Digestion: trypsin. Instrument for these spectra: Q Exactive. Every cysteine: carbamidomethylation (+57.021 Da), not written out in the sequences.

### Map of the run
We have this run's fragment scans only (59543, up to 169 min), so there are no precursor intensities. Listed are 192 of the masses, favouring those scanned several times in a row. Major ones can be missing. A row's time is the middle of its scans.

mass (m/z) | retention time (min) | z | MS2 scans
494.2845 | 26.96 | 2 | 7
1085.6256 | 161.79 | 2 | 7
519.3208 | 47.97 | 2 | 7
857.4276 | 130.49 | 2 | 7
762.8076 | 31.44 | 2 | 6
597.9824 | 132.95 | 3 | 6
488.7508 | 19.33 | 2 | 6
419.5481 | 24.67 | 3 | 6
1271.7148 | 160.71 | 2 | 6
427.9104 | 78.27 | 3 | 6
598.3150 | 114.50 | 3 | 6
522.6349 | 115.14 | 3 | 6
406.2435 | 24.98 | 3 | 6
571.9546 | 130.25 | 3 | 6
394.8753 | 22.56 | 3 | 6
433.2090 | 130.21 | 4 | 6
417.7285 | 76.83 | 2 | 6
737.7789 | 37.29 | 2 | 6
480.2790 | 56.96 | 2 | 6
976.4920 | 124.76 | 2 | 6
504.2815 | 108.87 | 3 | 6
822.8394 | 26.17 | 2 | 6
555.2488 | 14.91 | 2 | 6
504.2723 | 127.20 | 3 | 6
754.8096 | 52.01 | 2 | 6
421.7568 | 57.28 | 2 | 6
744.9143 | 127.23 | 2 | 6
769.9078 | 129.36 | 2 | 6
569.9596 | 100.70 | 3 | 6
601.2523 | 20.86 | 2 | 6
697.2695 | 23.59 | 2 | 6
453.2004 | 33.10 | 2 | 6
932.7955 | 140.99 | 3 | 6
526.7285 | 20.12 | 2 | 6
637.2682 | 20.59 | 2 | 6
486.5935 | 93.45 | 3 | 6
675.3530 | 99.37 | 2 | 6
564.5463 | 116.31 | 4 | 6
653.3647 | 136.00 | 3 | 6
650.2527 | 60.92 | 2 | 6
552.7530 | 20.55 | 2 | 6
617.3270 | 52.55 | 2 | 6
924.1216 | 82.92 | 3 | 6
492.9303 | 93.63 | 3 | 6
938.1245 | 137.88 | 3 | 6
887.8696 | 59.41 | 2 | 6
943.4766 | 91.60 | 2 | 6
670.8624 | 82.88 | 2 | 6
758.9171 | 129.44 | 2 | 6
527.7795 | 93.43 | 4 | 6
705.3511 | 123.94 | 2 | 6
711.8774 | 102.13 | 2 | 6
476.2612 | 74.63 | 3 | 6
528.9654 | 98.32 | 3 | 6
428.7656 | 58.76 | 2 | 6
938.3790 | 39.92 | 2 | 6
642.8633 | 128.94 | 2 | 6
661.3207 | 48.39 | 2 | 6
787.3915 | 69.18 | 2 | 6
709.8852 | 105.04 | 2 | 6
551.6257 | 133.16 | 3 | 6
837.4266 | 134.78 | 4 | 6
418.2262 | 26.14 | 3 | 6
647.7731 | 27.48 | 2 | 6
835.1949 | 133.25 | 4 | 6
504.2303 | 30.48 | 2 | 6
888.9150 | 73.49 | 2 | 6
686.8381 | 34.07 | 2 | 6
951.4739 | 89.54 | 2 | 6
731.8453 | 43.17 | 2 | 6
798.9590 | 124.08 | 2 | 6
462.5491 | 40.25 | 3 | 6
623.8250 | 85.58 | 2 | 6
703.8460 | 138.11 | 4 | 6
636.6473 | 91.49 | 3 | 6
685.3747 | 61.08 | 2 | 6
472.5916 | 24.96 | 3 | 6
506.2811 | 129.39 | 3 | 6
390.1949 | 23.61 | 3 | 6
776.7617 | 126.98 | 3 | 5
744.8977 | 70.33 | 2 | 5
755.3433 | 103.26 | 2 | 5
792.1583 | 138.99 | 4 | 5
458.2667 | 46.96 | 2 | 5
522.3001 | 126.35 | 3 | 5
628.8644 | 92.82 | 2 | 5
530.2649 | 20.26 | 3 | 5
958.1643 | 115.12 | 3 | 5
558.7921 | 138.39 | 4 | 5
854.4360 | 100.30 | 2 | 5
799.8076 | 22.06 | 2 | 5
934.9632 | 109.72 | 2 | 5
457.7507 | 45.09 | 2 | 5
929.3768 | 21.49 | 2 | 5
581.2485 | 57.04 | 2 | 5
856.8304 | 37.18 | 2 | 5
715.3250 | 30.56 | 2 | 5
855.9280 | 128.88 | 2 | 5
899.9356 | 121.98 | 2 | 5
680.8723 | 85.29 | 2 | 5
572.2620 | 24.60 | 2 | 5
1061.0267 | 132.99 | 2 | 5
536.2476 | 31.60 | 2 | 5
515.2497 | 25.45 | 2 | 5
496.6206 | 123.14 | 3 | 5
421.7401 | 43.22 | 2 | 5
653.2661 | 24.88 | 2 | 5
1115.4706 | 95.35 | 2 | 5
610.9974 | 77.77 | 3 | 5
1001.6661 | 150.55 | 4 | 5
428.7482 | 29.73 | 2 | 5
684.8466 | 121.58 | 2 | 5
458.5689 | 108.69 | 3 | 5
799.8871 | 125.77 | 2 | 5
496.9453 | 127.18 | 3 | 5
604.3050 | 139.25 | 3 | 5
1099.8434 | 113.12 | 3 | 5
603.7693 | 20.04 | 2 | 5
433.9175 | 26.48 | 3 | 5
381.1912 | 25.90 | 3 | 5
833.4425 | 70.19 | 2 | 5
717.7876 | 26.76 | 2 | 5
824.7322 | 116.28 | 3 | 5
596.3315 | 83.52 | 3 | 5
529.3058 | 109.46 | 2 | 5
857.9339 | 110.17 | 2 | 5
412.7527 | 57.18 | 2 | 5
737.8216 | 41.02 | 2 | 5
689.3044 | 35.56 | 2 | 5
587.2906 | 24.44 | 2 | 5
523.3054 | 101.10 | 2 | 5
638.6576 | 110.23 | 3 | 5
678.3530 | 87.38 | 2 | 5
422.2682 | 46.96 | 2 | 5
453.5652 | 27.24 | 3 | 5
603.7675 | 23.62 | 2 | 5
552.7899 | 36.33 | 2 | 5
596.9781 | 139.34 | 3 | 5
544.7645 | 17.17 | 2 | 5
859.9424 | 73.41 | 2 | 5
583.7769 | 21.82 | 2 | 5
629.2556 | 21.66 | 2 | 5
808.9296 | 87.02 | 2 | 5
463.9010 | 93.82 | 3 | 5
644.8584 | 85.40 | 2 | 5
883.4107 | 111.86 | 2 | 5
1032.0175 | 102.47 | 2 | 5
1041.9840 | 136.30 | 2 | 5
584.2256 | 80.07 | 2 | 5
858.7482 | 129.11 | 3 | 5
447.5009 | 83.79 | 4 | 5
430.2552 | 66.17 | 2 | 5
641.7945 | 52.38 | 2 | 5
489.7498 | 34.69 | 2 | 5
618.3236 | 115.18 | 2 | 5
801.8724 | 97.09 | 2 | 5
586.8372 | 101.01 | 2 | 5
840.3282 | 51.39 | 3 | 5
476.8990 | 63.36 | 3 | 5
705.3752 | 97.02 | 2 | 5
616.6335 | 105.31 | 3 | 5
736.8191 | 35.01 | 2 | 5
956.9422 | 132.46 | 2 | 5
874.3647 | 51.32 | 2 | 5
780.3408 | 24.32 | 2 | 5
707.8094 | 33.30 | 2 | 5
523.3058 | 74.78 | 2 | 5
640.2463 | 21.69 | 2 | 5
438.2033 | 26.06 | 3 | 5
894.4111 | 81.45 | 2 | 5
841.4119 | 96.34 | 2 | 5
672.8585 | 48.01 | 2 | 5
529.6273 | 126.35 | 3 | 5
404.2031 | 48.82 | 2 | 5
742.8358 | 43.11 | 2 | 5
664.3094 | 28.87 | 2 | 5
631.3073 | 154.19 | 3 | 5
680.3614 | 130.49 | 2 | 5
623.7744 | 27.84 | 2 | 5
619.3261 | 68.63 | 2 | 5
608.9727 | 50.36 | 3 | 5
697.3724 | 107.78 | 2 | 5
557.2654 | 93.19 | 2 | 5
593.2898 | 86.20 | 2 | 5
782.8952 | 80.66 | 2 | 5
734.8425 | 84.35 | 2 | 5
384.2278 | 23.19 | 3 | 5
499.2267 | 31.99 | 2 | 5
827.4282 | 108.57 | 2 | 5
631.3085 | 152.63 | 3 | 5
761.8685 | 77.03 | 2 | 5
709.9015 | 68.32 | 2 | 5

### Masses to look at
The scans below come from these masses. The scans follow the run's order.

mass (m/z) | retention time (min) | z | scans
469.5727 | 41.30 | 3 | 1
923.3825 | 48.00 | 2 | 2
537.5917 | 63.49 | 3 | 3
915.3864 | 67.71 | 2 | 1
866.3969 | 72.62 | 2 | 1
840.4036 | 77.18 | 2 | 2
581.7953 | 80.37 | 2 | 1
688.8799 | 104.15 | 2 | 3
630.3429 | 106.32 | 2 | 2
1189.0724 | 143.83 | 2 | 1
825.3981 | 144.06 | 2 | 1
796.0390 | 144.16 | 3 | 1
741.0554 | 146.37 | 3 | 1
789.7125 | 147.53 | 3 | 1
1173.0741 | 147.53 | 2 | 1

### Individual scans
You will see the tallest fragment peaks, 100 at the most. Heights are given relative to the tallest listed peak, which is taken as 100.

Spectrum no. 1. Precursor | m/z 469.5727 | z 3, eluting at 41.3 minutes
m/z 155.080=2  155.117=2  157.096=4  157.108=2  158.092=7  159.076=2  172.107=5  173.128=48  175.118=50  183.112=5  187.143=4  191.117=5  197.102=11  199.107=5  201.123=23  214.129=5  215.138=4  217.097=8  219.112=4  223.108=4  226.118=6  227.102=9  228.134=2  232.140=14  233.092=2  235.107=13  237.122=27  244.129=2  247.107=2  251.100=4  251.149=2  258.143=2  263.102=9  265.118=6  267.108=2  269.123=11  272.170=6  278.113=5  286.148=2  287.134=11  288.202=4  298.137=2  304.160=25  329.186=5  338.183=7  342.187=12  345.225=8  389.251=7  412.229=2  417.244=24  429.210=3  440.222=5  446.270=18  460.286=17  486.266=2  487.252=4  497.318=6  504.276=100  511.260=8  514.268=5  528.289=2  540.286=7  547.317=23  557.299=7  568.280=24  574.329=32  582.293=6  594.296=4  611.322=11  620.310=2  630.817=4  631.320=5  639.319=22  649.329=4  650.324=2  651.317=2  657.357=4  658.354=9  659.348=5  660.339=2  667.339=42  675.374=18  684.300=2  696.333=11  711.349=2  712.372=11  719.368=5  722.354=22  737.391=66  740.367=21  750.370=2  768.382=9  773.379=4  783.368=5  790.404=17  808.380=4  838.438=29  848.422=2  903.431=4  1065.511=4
Candidate peptides:
1. GAGRPEATYSIER (secure, 99%)
What each peak is: 175.12 = y1+ +R; 304.16 = y2+ +E; 417.24 = y3+ +I; 504.28 = y4+ +S; 667.34 = y5+ +Y; 768.38 = y6+ +T; 1065.51 = y9+ +PEA; 342.19 = b4+; 568.28 = b6+ +PE; 639.32 = b7+ +A; 740.37 = b8+ +T; 903.43 = b9+ +Y; 157.11 = y1-H2O+; 286.15 = y2-H2O+; 287.13 = y2-NH3+; 486.27 = y4-H2O+; 487.25 = y4-NH3+; 244.13 = y4-NH3++; 649.33 = y5-H2O+; 750.37 = y6-H2O+; 630.82 = y11-H2O++; 722.35 = b8-H2O+; 158.09 = a3+; 540.29 = a6+; 611.32 = a7+; 712.37 = a8+; 298.14 = int. PEA; 440.22 = int. GRPE; 631.32 = y11-H2O++ isotope

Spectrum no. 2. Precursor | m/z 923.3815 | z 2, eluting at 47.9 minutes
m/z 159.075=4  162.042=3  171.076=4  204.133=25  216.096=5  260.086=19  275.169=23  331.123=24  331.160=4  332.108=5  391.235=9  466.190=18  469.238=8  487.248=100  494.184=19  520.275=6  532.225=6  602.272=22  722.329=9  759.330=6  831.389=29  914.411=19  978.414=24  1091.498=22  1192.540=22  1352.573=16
Candidate peptides:
1. ASGDYCTIM[Oxidation]TQDPDAGK (secure, 99%)
What each peak is: 204.13 = y2+ +GK; 275.17 = y3+ +A; 487.25 = y5+ +PD; 602.27 = y6+ +D; 978.41 = y9+ +M[Oxidation]TQ; 1091.50 = y10+ +I; 1192.54 = y11+ +T; 1352.57 = y12+ +C; 159.08 = b2+ +AS; 216.10 = b3+ +G; 331.12 = b4+ +D; 494.18 = b5+ +Y; 469.24 = y5-H2O+; 914.41 = y9-CH4SO+; 466.19 = a5+; 260.09 = int. SGD

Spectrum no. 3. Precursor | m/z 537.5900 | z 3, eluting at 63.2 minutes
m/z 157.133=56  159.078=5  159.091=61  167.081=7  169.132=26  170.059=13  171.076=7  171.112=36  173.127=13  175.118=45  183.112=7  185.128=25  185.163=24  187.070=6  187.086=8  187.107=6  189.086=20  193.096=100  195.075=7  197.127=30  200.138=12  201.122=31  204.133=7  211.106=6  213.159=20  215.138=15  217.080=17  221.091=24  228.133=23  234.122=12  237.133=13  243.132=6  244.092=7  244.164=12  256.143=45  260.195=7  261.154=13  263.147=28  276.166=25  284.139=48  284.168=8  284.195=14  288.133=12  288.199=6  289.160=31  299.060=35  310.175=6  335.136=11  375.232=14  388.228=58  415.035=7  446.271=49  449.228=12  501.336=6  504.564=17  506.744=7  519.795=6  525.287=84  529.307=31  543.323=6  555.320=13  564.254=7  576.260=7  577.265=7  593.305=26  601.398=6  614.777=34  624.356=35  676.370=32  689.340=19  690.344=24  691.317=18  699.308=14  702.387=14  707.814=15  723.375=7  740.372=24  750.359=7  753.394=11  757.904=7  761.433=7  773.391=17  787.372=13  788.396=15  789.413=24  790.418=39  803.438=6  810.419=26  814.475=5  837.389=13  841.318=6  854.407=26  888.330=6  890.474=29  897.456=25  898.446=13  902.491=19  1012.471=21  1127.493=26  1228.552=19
Candidate peptides:
1. VPWTDDSGEVHVNR (secure, 99%)
What each peak is: 175.12 = y1+ +R; 289.16 = y2+ +N; 388.23 = y3+ +V; 525.29 = y4+ +H; 263.15 = y4++; 624.36 = y5+ +V; 753.39 = y6+ +E; 810.42 = y7+ +G; 897.46 = y8+ +S; 449.23 = y8++; 1012.47 = y9+ +D; 506.74 = y9++; 1127.49 = y10+ +D; 564.25 = y10++; 1228.55 = y11+ +T; 614.78 = y11++; 707.81 = y12++ +W; 504.56 = y13+++ +P; 197.13 = b2+ +VP; 699.31 = y12-NH3++; 169.13 = a2+; 159.09 = imm W

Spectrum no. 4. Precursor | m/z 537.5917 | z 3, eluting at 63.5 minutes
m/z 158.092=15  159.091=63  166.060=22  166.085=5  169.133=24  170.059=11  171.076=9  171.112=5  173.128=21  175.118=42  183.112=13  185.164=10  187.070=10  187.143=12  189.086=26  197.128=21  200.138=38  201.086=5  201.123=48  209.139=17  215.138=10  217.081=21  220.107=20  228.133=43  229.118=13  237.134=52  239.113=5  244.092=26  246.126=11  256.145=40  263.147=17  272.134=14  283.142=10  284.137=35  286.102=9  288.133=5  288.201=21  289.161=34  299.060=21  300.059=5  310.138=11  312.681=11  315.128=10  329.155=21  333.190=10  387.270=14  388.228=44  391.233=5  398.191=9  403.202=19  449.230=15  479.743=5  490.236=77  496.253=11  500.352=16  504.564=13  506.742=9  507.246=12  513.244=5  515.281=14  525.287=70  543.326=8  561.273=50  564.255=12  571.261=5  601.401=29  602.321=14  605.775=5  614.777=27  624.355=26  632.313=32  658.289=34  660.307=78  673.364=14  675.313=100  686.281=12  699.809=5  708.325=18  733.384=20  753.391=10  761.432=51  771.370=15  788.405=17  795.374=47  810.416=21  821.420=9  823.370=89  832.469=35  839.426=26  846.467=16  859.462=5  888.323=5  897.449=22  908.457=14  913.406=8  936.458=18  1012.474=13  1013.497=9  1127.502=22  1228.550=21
The same precursor as scan 3 and at about the same time. Shared peaks include that scan's y8++, y9+, y9++, y10+, y10++, y11+, y11++ and y13+++.
Candidate peptides:
1. VPWTDDSGEVHVNR (secure, 99%)
What each peak is: 175.12 = y1+ +R; 289.16 = y2+ +N; 388.23 = y3+ +V; 525.29 = y4+ +H; 263.15 = y4++; 624.36 = y5+ +V; 312.68 = y5++; 753.39 = y6+ +E; 810.42 = y7+ +G; 897.45 = y8+ +S; 449.23 = y8++; 1012.47 = y9+ +D; 506.74 = y9++; 1127.50 = y10+ +D; 564.26 = y10++; 1228.55 = y11+ +T; 614.78 = y11++; 504.56 = y13+++ +PW; 197.13 = b2+ +VP; 158.09 = y1-NH3+; 272.13 = y2-NH3+; 605.78 = y11-H2O++; 169.13 = a2+; 159.09 = imm W

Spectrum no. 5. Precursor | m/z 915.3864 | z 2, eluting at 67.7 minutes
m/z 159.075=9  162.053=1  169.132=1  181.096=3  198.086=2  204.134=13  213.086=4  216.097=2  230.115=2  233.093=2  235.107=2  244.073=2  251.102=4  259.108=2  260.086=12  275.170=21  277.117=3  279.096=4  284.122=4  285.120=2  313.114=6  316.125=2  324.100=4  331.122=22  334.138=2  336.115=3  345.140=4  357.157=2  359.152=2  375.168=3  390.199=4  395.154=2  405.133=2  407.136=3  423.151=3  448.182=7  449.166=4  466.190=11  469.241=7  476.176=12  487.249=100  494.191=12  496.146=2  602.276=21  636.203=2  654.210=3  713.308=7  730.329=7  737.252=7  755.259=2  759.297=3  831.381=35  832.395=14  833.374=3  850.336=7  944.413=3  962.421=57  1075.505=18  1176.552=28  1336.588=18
Compared with scan 2, this peptide measures about 15.99 Da lighter. Recurring here: scan 2's b2+, b3+, b4+, b5+, y2+, y3+, y5+ and y6+. Moved by the same mass: that scan's y9+ to 962.42, y10+ to 1075.51, y11+ to 1176.55, y12+ to 1336.59.
Candidate peptides:
1. ASGDYCTIMTQDPDAGK (secure, 99%)
What each peak is: 204.13 = y2+ +GK; 275.17 = y3+ +A; 390.20 = y4+ +D; 487.25 = y5+ +P; 602.28 = y6+ +D; 730.33 = y7+ +Q; 831.38 = y8+ +T; 962.42 = y9+ +M; 1075.51 = y10+ +I; 1176.55 = y11+ +T; 1336.59 = y12+ +C; 159.08 = b2+ +AS; 216.10 = b3+ +G; 331.12 = b4+ +D; 494.19 = b5+ +Y; 654.21 = b6+ +C; 755.26 = b7+ +T; 469.24 = y5-H2O+; 713.31 = y7-NH3+; 944.41 = y9-H2O+; 198.09 = b3-H2O+; 313.11 = b4-H2O+; 476.18 = b5-H2O+; 636.20 = b6-H2O+; 737.25 = b7-H2O+; 850.34 = b8-H2O+; 466.19 = a5+; 213.09 = int. DP; 230.12 = int. TQ; 233.09 = int. MT; 251.10 = int. DY-CO; 260.09 = int. SGD; 279.10 = int. DY; 284.12 = int. PDA; 324.10 = int. YC; 336.12 = int. GDY; 345.14 = int. TQD; 357.16 = int. CTI-H2O; 375.17 = int. CTI; 423.15 = int. SGDY; 496.15 = int. GDYC

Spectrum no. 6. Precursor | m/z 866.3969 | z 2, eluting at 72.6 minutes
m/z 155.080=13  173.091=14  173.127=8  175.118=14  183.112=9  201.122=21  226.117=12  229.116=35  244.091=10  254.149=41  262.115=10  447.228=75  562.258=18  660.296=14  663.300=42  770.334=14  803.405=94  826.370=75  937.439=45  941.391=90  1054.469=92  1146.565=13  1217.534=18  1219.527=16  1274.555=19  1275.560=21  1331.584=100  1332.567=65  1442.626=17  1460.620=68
Candidate peptides:
1. ATVEGGYLDYTDGQSR (secure, 99%)
What each peak is: 175.12 = y1+ +R; 447.23 = y4+ +GQS; 562.26 = y5+ +D; 663.30 = y6+ +T; 826.37 = y7+ +Y; 941.39 = y8+ +D; 1054.47 = y9+ +L; 1217.53 = y10+ +Y; 1274.56 = y11+ +G; 1331.58 = y12+ +G; 1460.62 = y13+ +E; 173.09 = b2+ +AT; 155.08 = b2-H2O+; 254.15 = b3-H2O+; 660.30 = b7-H2O+; 173.13 = int. TV-CO; 183.11 = int. TV-H2O; 201.12 = int. TV; 229.12 = int. VE; 244.09 = int. EGG; 1275.56 = y11+ isotope

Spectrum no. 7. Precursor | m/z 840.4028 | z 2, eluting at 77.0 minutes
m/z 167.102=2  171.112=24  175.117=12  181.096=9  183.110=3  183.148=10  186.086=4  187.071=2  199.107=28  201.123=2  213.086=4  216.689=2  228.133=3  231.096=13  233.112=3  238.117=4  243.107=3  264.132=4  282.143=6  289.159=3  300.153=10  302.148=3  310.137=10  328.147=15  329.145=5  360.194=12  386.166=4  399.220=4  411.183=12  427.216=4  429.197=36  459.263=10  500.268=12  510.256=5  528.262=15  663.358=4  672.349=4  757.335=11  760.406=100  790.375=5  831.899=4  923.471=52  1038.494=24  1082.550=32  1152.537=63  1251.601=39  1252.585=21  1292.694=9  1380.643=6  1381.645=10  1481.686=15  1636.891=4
Candidate peptides:
1. TPTEVNDYPGFVANR (secure, 99%)
What each peak is: 175.12 = y1+ +R; 289.16 = y2+ +N; 360.19 = y3+ +A; 459.26 = y4+ +V; 663.36 = y6+ +GF; 760.41 = y7+ +P; 923.47 = y8+ +Y; 1038.49 = y9+ +D; 1152.54 = y10+ +N; 1251.60 = y11+ +V; 1380.64 = y12+ +E; 1481.69 = y13+ +T; 199.11 = b2+ +TP; 300.15 = b3+ +T; 429.20 = b4+ +E; 528.26 = b5+ +V; 757.34 = b7+ +ND; 181.10 = b2-H2O+; 282.14 = b3-H2O+; 411.18 = b4-H2O+; 510.26 = b5-H2O+; 171.11 = a2+; 500.27 = a5+; 831.90 = p-NH3++; 186.09 = int. AN; 213.09 = int. TE-H2O; 231.10 = int. TE; 302.15 = int. PGF; 310.14 = int. PTE-H2O; 328.15 = int. PTE; 329.15 = int. VND; 427.22 = int. PTEV

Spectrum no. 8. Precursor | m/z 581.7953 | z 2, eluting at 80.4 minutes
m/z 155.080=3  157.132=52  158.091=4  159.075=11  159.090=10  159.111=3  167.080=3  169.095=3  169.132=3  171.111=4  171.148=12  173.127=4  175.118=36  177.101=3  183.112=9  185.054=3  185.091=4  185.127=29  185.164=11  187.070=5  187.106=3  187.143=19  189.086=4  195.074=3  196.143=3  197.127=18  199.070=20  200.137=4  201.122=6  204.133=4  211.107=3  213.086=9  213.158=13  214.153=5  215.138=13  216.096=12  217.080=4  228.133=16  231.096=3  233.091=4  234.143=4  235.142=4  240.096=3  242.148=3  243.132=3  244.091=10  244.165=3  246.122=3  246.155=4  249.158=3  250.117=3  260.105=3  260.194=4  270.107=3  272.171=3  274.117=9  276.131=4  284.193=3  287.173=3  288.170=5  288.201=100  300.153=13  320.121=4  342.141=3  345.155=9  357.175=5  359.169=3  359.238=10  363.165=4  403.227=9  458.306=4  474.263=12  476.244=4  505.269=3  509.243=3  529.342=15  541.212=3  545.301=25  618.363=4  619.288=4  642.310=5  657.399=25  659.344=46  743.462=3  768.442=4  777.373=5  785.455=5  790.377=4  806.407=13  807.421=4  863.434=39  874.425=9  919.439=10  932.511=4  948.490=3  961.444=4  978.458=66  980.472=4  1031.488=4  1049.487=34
Candidate peptides:
1. LADGFNAADLR (secure, 99%)
What each peak is: 175.12 = y1+ +R; 288.20 = y2+ +L; 403.23 = y3+ +D; 474.26 = y4+ +A; 545.30 = y5+ +A; 659.34 = y6+ +N; 806.41 = y7+ +F; 863.43 = y8+ +G; 978.46 = y9+ +D; 1049.49 = y10+ +A; 185.13 = b2+ +LA; 300.15 = b3+ +D; 357.18 = b4+ +G; 158.09 = y1-NH3+; 642.31 = y6-NH3+; 1031.49 = y10-H2O+; 157.13 = a2+; 159.08 = int. AD-CO; 187.07 = int. AD; 244.09 = int. ADG; 320.12 = int. DGF

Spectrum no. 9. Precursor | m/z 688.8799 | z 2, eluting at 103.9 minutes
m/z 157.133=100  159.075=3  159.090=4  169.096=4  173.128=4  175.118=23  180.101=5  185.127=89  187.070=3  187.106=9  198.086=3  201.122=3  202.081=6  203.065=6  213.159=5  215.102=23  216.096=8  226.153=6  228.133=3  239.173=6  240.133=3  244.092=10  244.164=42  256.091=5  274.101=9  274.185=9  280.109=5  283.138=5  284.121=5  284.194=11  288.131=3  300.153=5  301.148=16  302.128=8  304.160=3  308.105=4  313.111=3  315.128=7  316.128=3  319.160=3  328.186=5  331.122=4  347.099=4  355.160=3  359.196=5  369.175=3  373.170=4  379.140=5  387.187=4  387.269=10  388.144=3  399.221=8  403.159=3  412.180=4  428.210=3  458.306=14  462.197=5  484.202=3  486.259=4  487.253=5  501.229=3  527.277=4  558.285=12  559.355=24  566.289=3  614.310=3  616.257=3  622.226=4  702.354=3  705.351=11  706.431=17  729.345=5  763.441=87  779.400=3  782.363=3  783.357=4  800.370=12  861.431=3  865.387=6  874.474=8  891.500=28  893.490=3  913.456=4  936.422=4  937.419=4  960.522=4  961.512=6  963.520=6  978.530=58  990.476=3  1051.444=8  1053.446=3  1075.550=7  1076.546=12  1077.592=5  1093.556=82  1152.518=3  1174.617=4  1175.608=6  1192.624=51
Candidate peptides:
1. AIVDSQGFTALVR (secure, 99%)
What each peak is: 175.12 = y1+ +R; 274.19 = y2+ +V; 387.27 = y3+ +L; 458.31 = y4+ +A; 559.36 = y5+ +T; 763.44 = y7+ +GF; 891.50 = y8+ +Q; 978.53 = y9+ +S; 1093.56 = y10+ +D; 1192.62 = y11+ +V; 185.13 = b2+ +AI; 284.19 = b3+ +V; 399.22 = b4+ +D; 614.31 = b6+ +SQ; 990.48 = b10+; 874.47 = y8-NH3+; 960.52 = y9-H2O+; 961.51 = y9-NH3+; 1075.55 = y10-H2O+; 1174.62 = y11-H2O+; 1175.61 = y11-NH3+; 157.13 = a2+; 187.11 = int. VD-CO; 198.09 = int. SQ-H2O; 203.07 = int. DS; 213.16 = int. IV; 215.10 = int. VD; 216.10 = int. SQ; 313.11 = int. DSQ-H2O; 328.19 = int. IVD; 331.12 = int. DSQ; 388.14 = int. DSQG

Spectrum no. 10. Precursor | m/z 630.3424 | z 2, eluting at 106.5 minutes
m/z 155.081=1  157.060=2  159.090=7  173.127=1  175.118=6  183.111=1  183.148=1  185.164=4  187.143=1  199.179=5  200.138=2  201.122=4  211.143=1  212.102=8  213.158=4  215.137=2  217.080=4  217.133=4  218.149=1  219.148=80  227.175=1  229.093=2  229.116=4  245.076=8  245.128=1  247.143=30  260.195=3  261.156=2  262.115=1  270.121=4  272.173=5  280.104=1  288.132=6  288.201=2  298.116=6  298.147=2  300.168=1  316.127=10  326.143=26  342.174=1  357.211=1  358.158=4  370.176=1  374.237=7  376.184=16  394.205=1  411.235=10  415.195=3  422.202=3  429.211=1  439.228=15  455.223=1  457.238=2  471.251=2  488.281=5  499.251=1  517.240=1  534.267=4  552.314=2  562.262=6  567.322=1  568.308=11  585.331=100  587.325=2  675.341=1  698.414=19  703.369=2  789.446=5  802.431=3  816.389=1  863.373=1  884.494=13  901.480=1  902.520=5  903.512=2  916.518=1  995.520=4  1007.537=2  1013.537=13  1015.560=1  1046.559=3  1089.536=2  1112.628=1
Candidate peptides:
1. FVEWIPNNIK (secure, 99%)
What each peak is: 260.20 = y2+ +IK; 374.24 = y3+ +N; 488.28 = y4+ +N; 585.33 = y5+ +P; 698.41 = y6+ +I; 884.49 = y7+ +W; 1013.54 = y8+ +E; 247.14 = b2+ +FV; 376.18 = b3+ +E; 562.26 = b4+ +W; 675.34 = b5+ +I; 357.21 = y3-NH3+; 471.25 = y4-NH3+; 568.31 = y5-NH3+; 995.52 = y8-H2O+; 219.15 = a2+; 534.27 = a4+; 183.15 = int. IP-CO; 201.12 = int. VE-CO; 211.14 = int. IP; 212.10 = int. PN; 229.09 = int. NN; 229.12 = int. VE; 272.17 = int. WI-CO; 288.13 = int. EW-CO; 298.12 = int. EW-H2O; 300.17 = int. WI; 316.13 = int. EW; 326.14 = int. PNN; 342.17 = int. NNI; 415.20 = int. VEW; 429.21 = int. EWI; 439.23 = int. IPNN; 159.09 = imm W

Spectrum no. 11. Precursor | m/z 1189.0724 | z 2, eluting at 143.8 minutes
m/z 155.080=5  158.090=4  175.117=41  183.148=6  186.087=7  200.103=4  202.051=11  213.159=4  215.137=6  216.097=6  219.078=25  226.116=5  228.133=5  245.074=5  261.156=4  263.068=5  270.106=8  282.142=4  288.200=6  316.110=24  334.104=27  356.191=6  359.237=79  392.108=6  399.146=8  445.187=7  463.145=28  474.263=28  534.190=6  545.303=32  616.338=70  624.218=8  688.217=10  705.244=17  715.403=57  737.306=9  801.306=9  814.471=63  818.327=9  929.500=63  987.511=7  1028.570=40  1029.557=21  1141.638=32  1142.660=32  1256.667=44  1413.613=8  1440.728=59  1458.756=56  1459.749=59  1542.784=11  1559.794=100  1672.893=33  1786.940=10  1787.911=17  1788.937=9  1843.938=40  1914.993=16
Candidate peptides:
1. AM[Oxidation]DEAGNLTW[Oxidation]DLVDVVAADAIR (probable, 90%)
What each peak is: 175.12 = y1+ +R; 288.20 = y2+ +I; 359.24 = y3+ +A; 474.26 = y4+ +D; 545.30 = y5+ +A; 616.34 = y6+ +A; 715.40 = y7+ +V; 814.47 = y8+ +V; 929.50 = y9+ +D; 1028.57 = y10+ +V; 1141.64 = y11+ +L; 1256.67 = y12+ +D; 1458.76 = y13+ +W[Oxidation]; 1559.79 = y14+ +T; 1843.94 = y17+ +GNL; 1914.99 = y18+ +A; 219.08 = b2+ +AM[Oxidation]; 334.10 = b3+ +D; 463.15 = b4+ +E; 705.24 = b7+ +AGN; 818.33 = b8+ +L; 158.09 = y1-NH3+; 1440.73 = y13-H2O+; 155.08 = b2-CH4SO+; 270.11 = b3-CH4SO+; 399.15 = b4-CH4SO+; 688.22 = b7-NH3+; 801.31 = b8-NH3+; 213.16 = int. LV; 215.14 = int. LT; 228.13 = int. NL; 245.07 = int. DE; 263.07 = int. M[Oxidation]D; 316.11 = int. DEA; 356.19 = int. AGNL; 392.11 = int. M[Oxidation]DE; 1459.75 = y13+ isotope

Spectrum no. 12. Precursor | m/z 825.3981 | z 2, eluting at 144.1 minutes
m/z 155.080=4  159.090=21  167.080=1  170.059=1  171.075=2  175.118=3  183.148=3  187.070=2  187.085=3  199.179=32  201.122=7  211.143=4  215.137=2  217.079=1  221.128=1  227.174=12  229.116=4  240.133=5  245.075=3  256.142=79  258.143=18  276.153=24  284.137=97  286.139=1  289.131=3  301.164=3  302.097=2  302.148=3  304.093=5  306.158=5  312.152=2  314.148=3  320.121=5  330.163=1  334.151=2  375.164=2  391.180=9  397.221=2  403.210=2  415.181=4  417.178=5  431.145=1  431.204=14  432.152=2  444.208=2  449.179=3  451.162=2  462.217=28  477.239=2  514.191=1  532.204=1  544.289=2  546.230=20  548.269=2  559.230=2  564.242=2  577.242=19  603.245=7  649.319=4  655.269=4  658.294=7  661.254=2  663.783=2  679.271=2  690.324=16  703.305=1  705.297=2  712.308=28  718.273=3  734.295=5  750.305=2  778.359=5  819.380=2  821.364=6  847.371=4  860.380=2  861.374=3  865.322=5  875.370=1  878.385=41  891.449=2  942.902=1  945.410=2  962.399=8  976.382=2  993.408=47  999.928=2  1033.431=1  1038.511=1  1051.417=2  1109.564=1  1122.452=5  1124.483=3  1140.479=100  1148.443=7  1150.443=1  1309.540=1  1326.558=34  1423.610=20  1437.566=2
Candidate peptides:
1. LLPWFDGMLDADEK (secure, 99%)
What each peak is: 276.15 = y2+ +EK; 391.18 = y3+ +D; 462.22 = y4+ +A; 577.24 = y5+ +D; 690.32 = y6+ +L; 821.36 = y7+ +M; 878.39 = y8+ +G; 993.41 = y9+ +D; 1140.48 = y10+ +F; 1326.56 = y11+ +W; 663.78 = y11++; 1423.61 = y12+ +P; 712.31 = y12++; 227.17 = b2+ +LL; 258.14 = y2-H2O+; 444.21 = y4-H2O+; 559.23 = y5-H2O+; 860.38 = y8-H2O+; 976.38 = y9-NH3+; 1309.54 = y11-NH3+; 655.27 = y11-NH3++; 703.31 = y12-H2O++; 199.18 = a2+; 183.15 = int. LP-CO; 187.07 = int. DA; 201.12 = int. LD-CO; 211.14 = int. LP; 217.08 = int. DE-CO; 229.12 = int. LD; 245.08 = int. DE; 256.14 = int. PW-CO; 284.14 = int. PW; 302.10 = int. DAD; 302.15 = int. GML; 304.09 = int. DGM; 306.16 = int. WF-CO; 320.12 = int. FDG; 334.15 = int. WF; 397.22 = int. LPW; 415.18 = int. LDAD; 417.18 = int. DGML; 431.20 = int. PWF; 449.18 = int. WFD; 451.16 = int. FDGM; 544.29 = int. LPWF; 546.23 = int. PWFD; 734.30 = int. PWFDGM; 159.09 = imm W

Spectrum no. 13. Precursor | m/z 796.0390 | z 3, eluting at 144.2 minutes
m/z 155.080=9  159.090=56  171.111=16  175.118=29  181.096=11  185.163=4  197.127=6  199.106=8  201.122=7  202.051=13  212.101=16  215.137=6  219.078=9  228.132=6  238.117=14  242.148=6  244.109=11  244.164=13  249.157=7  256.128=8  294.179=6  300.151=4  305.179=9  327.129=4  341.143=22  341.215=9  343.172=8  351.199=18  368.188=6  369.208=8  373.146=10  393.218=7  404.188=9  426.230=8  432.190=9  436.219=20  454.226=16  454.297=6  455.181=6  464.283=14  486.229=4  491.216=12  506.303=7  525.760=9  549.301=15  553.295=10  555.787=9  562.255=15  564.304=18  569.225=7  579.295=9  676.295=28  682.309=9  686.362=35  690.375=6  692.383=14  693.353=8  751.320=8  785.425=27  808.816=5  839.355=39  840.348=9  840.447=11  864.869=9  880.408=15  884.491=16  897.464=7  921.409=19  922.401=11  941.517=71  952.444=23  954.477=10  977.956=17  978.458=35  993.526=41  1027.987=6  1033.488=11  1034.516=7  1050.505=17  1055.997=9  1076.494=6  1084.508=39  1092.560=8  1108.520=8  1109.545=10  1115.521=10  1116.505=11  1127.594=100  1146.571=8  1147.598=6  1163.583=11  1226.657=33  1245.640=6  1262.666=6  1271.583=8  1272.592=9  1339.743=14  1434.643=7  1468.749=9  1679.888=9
Candidate peptides:
1. AM[Oxidation]GGVLLIDEAYYLYNASNDR and a sodium ion in place of a proton (+21.982 Da), position not fixed by the fragments (probable, 90%)
What each peak is: 175.12 = y1+ +R; 404.19 = y3+ +ND; 491.22 = y4+ +S; 562.26 = y5+ +A; 676.30 = y6+ +N; 839.36 = y7+ +Y; 952.44 = y8+ +L; 864.87 = y14++; 921.41 = y15++ +L; 977.96 = y16++ +L; 1056.00 = y18++ +GV; 1084.51 = y19++ +G; 219.08 = b2+ +AM[Oxidation]; 432.19 = b5+ +GGV; 1108.52 = b11+; 1271.58 = b12+ +Y; 1434.64 = b13+ +Y; 155.08 = b2-CH4SO+; 212.10 = b3-CH4SO+; 368.19 = b5-CH4SO+; 978.46 = y16++ isotope; 1272.59 = b12+ isotope

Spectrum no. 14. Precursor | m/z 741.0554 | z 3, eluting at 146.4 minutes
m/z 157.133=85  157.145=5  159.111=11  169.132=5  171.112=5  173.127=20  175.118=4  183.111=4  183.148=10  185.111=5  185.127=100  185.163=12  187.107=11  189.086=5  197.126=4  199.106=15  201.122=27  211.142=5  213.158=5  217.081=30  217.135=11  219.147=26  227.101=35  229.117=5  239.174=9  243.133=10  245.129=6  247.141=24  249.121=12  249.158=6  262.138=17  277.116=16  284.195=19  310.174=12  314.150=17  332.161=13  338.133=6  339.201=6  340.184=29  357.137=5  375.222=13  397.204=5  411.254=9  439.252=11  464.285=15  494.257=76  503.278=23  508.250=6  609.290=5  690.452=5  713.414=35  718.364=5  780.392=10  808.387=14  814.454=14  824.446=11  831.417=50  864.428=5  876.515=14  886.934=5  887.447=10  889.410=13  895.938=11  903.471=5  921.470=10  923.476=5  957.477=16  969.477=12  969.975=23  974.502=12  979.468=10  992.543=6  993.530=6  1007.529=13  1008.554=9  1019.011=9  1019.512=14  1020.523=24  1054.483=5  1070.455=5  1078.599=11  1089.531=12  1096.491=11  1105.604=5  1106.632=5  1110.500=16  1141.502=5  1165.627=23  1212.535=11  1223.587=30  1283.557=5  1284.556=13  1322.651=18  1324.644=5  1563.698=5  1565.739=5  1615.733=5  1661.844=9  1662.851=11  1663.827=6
Candidate peptides:
1. ALVFEPELVLMDEPLGALDK plus a sodium ion in place of a proton (+21.982 Da), site not determined (probable, 90%)
What each peak is: 262.14 = y2+ +DK; 375.22 = y3+ +L; 503.28 = y5+ +GA; 713.41 = y7+ +PL; 864.43 = y8+ +E[Cation:Na]; 979.47 = y9+ +D; 1110.50 = y10+ +M; 1223.59 = y11+ +L; 1322.65 = y12+ +V; 718.36 = y13++ +L; 1661.84 = y15+ +PE; 831.42 = y15++; 895.94 = y16++ +E; 969.48 = y17++ +F; 1019.01 = y18++ +V; 185.13 = b2+ +AL; 284.20 = b3+ +V; 243.13 = y5-H2O++; 886.93 = y16-H2O++; 157.13 = a2+; 339.20 = int. PLGA; 340.18 = int. PEL; 439.25 = int. PELV; 969.98 = y17++ isotope; 1019.51 = y18++ isotope; 1662.85 = y15+ isotope

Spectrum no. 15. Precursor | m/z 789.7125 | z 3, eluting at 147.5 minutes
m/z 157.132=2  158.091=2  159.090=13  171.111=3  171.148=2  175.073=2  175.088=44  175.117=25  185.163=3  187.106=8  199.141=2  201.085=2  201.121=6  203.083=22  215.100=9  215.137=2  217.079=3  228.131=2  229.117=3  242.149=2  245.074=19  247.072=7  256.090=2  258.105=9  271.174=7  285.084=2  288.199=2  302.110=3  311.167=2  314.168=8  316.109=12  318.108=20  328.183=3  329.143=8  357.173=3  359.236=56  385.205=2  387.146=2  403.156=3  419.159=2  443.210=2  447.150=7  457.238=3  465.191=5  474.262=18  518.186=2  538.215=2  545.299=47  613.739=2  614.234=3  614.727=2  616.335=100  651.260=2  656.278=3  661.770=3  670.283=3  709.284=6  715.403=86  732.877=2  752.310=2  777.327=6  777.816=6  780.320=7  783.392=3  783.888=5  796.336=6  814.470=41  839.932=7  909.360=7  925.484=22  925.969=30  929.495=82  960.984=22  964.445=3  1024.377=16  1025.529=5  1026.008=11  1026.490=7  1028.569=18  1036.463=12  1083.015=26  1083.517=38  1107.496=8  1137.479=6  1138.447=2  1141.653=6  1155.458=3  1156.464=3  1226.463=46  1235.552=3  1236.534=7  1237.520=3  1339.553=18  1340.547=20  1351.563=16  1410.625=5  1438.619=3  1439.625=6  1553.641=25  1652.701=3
Relative to scan 11, the neutral mass is about 10.01 Da lighter. Shared peaks include scan 11's y4+, y5+, y6+, y7+, y8+, y9+, y10+ and y11+.
Candidate peptides:
1. AMDEAGNLTWDLVDVVAADAIR with a sodium ion in place of a proton (+21.982 Da) (unlocalised) (probable, 90%)
What each peak is: 175.12 = y1+ +R; 288.20 = y2+ +I; 359.24 = y3+ +A; 474.26 = y4+ +D; 545.30 = y5+ +A; 616.34 = y6+ +A; 715.40 = y7+ +V; 814.47 = y8+ +V; 929.50 = y9+ +D; 1028.57 = y10+ +V; 1141.65 = y11+ +L; 783.39 = y14++ +TWD[Cation:Na]; 839.93 = y15++ +L; 960.98 = y18++ +AGN; 1083.02 = y20++ +DE; 203.08 = b2+ +AM; 318.11 = b3+ +D; 447.15 = b4+ +E; 518.19 = b5+ +A; 1226.46 = b11+; 1339.55 = b12+ +L; 1438.62 = b13+ +V; 1553.64 = b14+ +D; 1652.70 = b15+ +V; 158.09 = y1-NH3+; 271.17 = y2-NH3+; 457.24 = y4-NH3+; 175.09 = a2+; 1410.63 = a13+; 171.11 = int. VA; 171.15 = int. VV-CO; 187.11 = int. VD-CO; 199.14 = int. VV; 201.09 = int. EA; 215.10 = int. VD; 215.14 = int. LT; 217.08 = int. DE-CO; 228.13 = int. NL; 242.15 = int. VAA; 245.07 = int. DE; 247.07 = int. MD; 258.11 = int. EAG; 314.17 = int. VDV; 316.11 = int. DEA; 328.18 = int. LVD; 329.14 = int. AADA; 357.17 = int. VAAD; 385.21 = int. DVVA; 465.19 = int. D[Cation:Na]LVD; 159.09 = imm W; 783.89 = y14++ isotope; 1083.52 = y20++ isotope; 1340.55 = b12+ isotope

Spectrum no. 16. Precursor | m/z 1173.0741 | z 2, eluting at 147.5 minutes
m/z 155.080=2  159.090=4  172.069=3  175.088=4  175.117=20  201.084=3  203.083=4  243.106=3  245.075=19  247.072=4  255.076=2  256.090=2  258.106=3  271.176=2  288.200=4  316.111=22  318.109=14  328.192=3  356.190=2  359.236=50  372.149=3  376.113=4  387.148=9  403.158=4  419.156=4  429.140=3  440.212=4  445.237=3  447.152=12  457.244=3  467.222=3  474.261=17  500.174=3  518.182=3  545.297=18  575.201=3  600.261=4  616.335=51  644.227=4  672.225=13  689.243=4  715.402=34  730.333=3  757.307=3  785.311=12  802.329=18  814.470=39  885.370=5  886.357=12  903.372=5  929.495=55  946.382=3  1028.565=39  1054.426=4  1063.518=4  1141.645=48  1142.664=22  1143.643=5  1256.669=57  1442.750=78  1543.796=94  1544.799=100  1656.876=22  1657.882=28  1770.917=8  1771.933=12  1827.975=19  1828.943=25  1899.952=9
Against scan 15, the neutral mass is about 21.98 Da lighter. Shared peaks include that scan's y4+, y5+, y6+, y7+, y8+, y9+, y10+ and y11+.
Candidate peptides:
1. AMDEAGNLTWDLVDVVAADAIR (secure, 99%)
What each peak is: 175.12 = y1+ +R; 288.20 = y2+ +I; 359.24 = y3+ +A; 474.26 = y4+ +D; 545.30 = y5+ +A; 616.34 = y6+ +A; 715.40 = y7+ +V; 814.47 = y8+ +V; 929.50 = y9+ +D; 1028.57 = y10+ +V; 1141.65 = y11+ +L; 1256.67 = y12+ +D; 1442.75 = y13+ +W; 1543.80 = y14+ +T; 1656.88 = y15+ +L; 1770.92 = y16+ +N; 203.08 = b2+ +AM; 318.11 = b3+ +D; 447.15 = b4+ +E; 518.18 = b5+ +A; 575.20 = b6+ +G; 689.24 = b7+ +N; 802.33 = b8+ +L; 903.37 = b9+ +T; 271.18 = y2-NH3+; 1063.52 = y20-NH3++; 429.14 = b4-H2O+; 500.17 = b5-H2O+; 672.23 = b7-NH3+; 785.31 = b8-NH3+; 885.37 = b9-H2O+; 886.36 = b9-NH3+; 175.09 = a2+; 419.16 = a4+; 172.07 = int. GN; 201.08 = int. EA; 243.11 = int. AGN; 245.08 = int. DE; 247.07 = int. MD; 258.11 = int. EAG; 316.11 = int. DEA; 356.19 = int. AGNL; 372.15 = int. EAGN; 376.11 = int. MDE; 403.16 = int. TWD; 159.09 = imm W; 1544.80 = y14+ isotope; 1657.88 = y15+ isotope; 1771.93 = y16+ isotope

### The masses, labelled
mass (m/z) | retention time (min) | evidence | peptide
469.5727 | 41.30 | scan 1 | GAGRPEATYSIER
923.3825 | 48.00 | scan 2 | ASGDYCTIM[Oxidation]TQDPDAGK
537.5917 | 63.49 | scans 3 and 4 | VPWTDDSGEVHVNR
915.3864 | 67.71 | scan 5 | ASGDYCTIMTQDPDAGK
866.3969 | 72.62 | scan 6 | ATVEGGYLDYTDGQSR
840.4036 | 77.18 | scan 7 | TPTEVNDYPGFVANR
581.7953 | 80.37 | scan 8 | LADGFNAADLR
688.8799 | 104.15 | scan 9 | AIVDSQGFTALVR
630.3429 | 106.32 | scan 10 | FVEWIPNNIK
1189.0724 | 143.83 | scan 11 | AM[Oxidation]DEAGNLTW[Oxidation]DLVDVVAADAIR
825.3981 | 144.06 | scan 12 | LLPWFDGMLDADEK
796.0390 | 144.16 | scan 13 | AM[Oxidation]GGVLLIDEAYYLYNASNDR with a sodium ion in place of a proton (+21.982 Da) (unlocalised)
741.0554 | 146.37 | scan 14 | ALVFEPELVLMDEPLGALDK + a sodium ion in place of a proton (+21.982 Da) (site open)
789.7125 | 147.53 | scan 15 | AMDEAGNLTWDLVDVVAADAIR, carrying a sodium ion in place of a proton (+21.982 Da) at an undetermined site
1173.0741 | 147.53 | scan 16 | AMDEAGNLTWDLVDVVAADAIR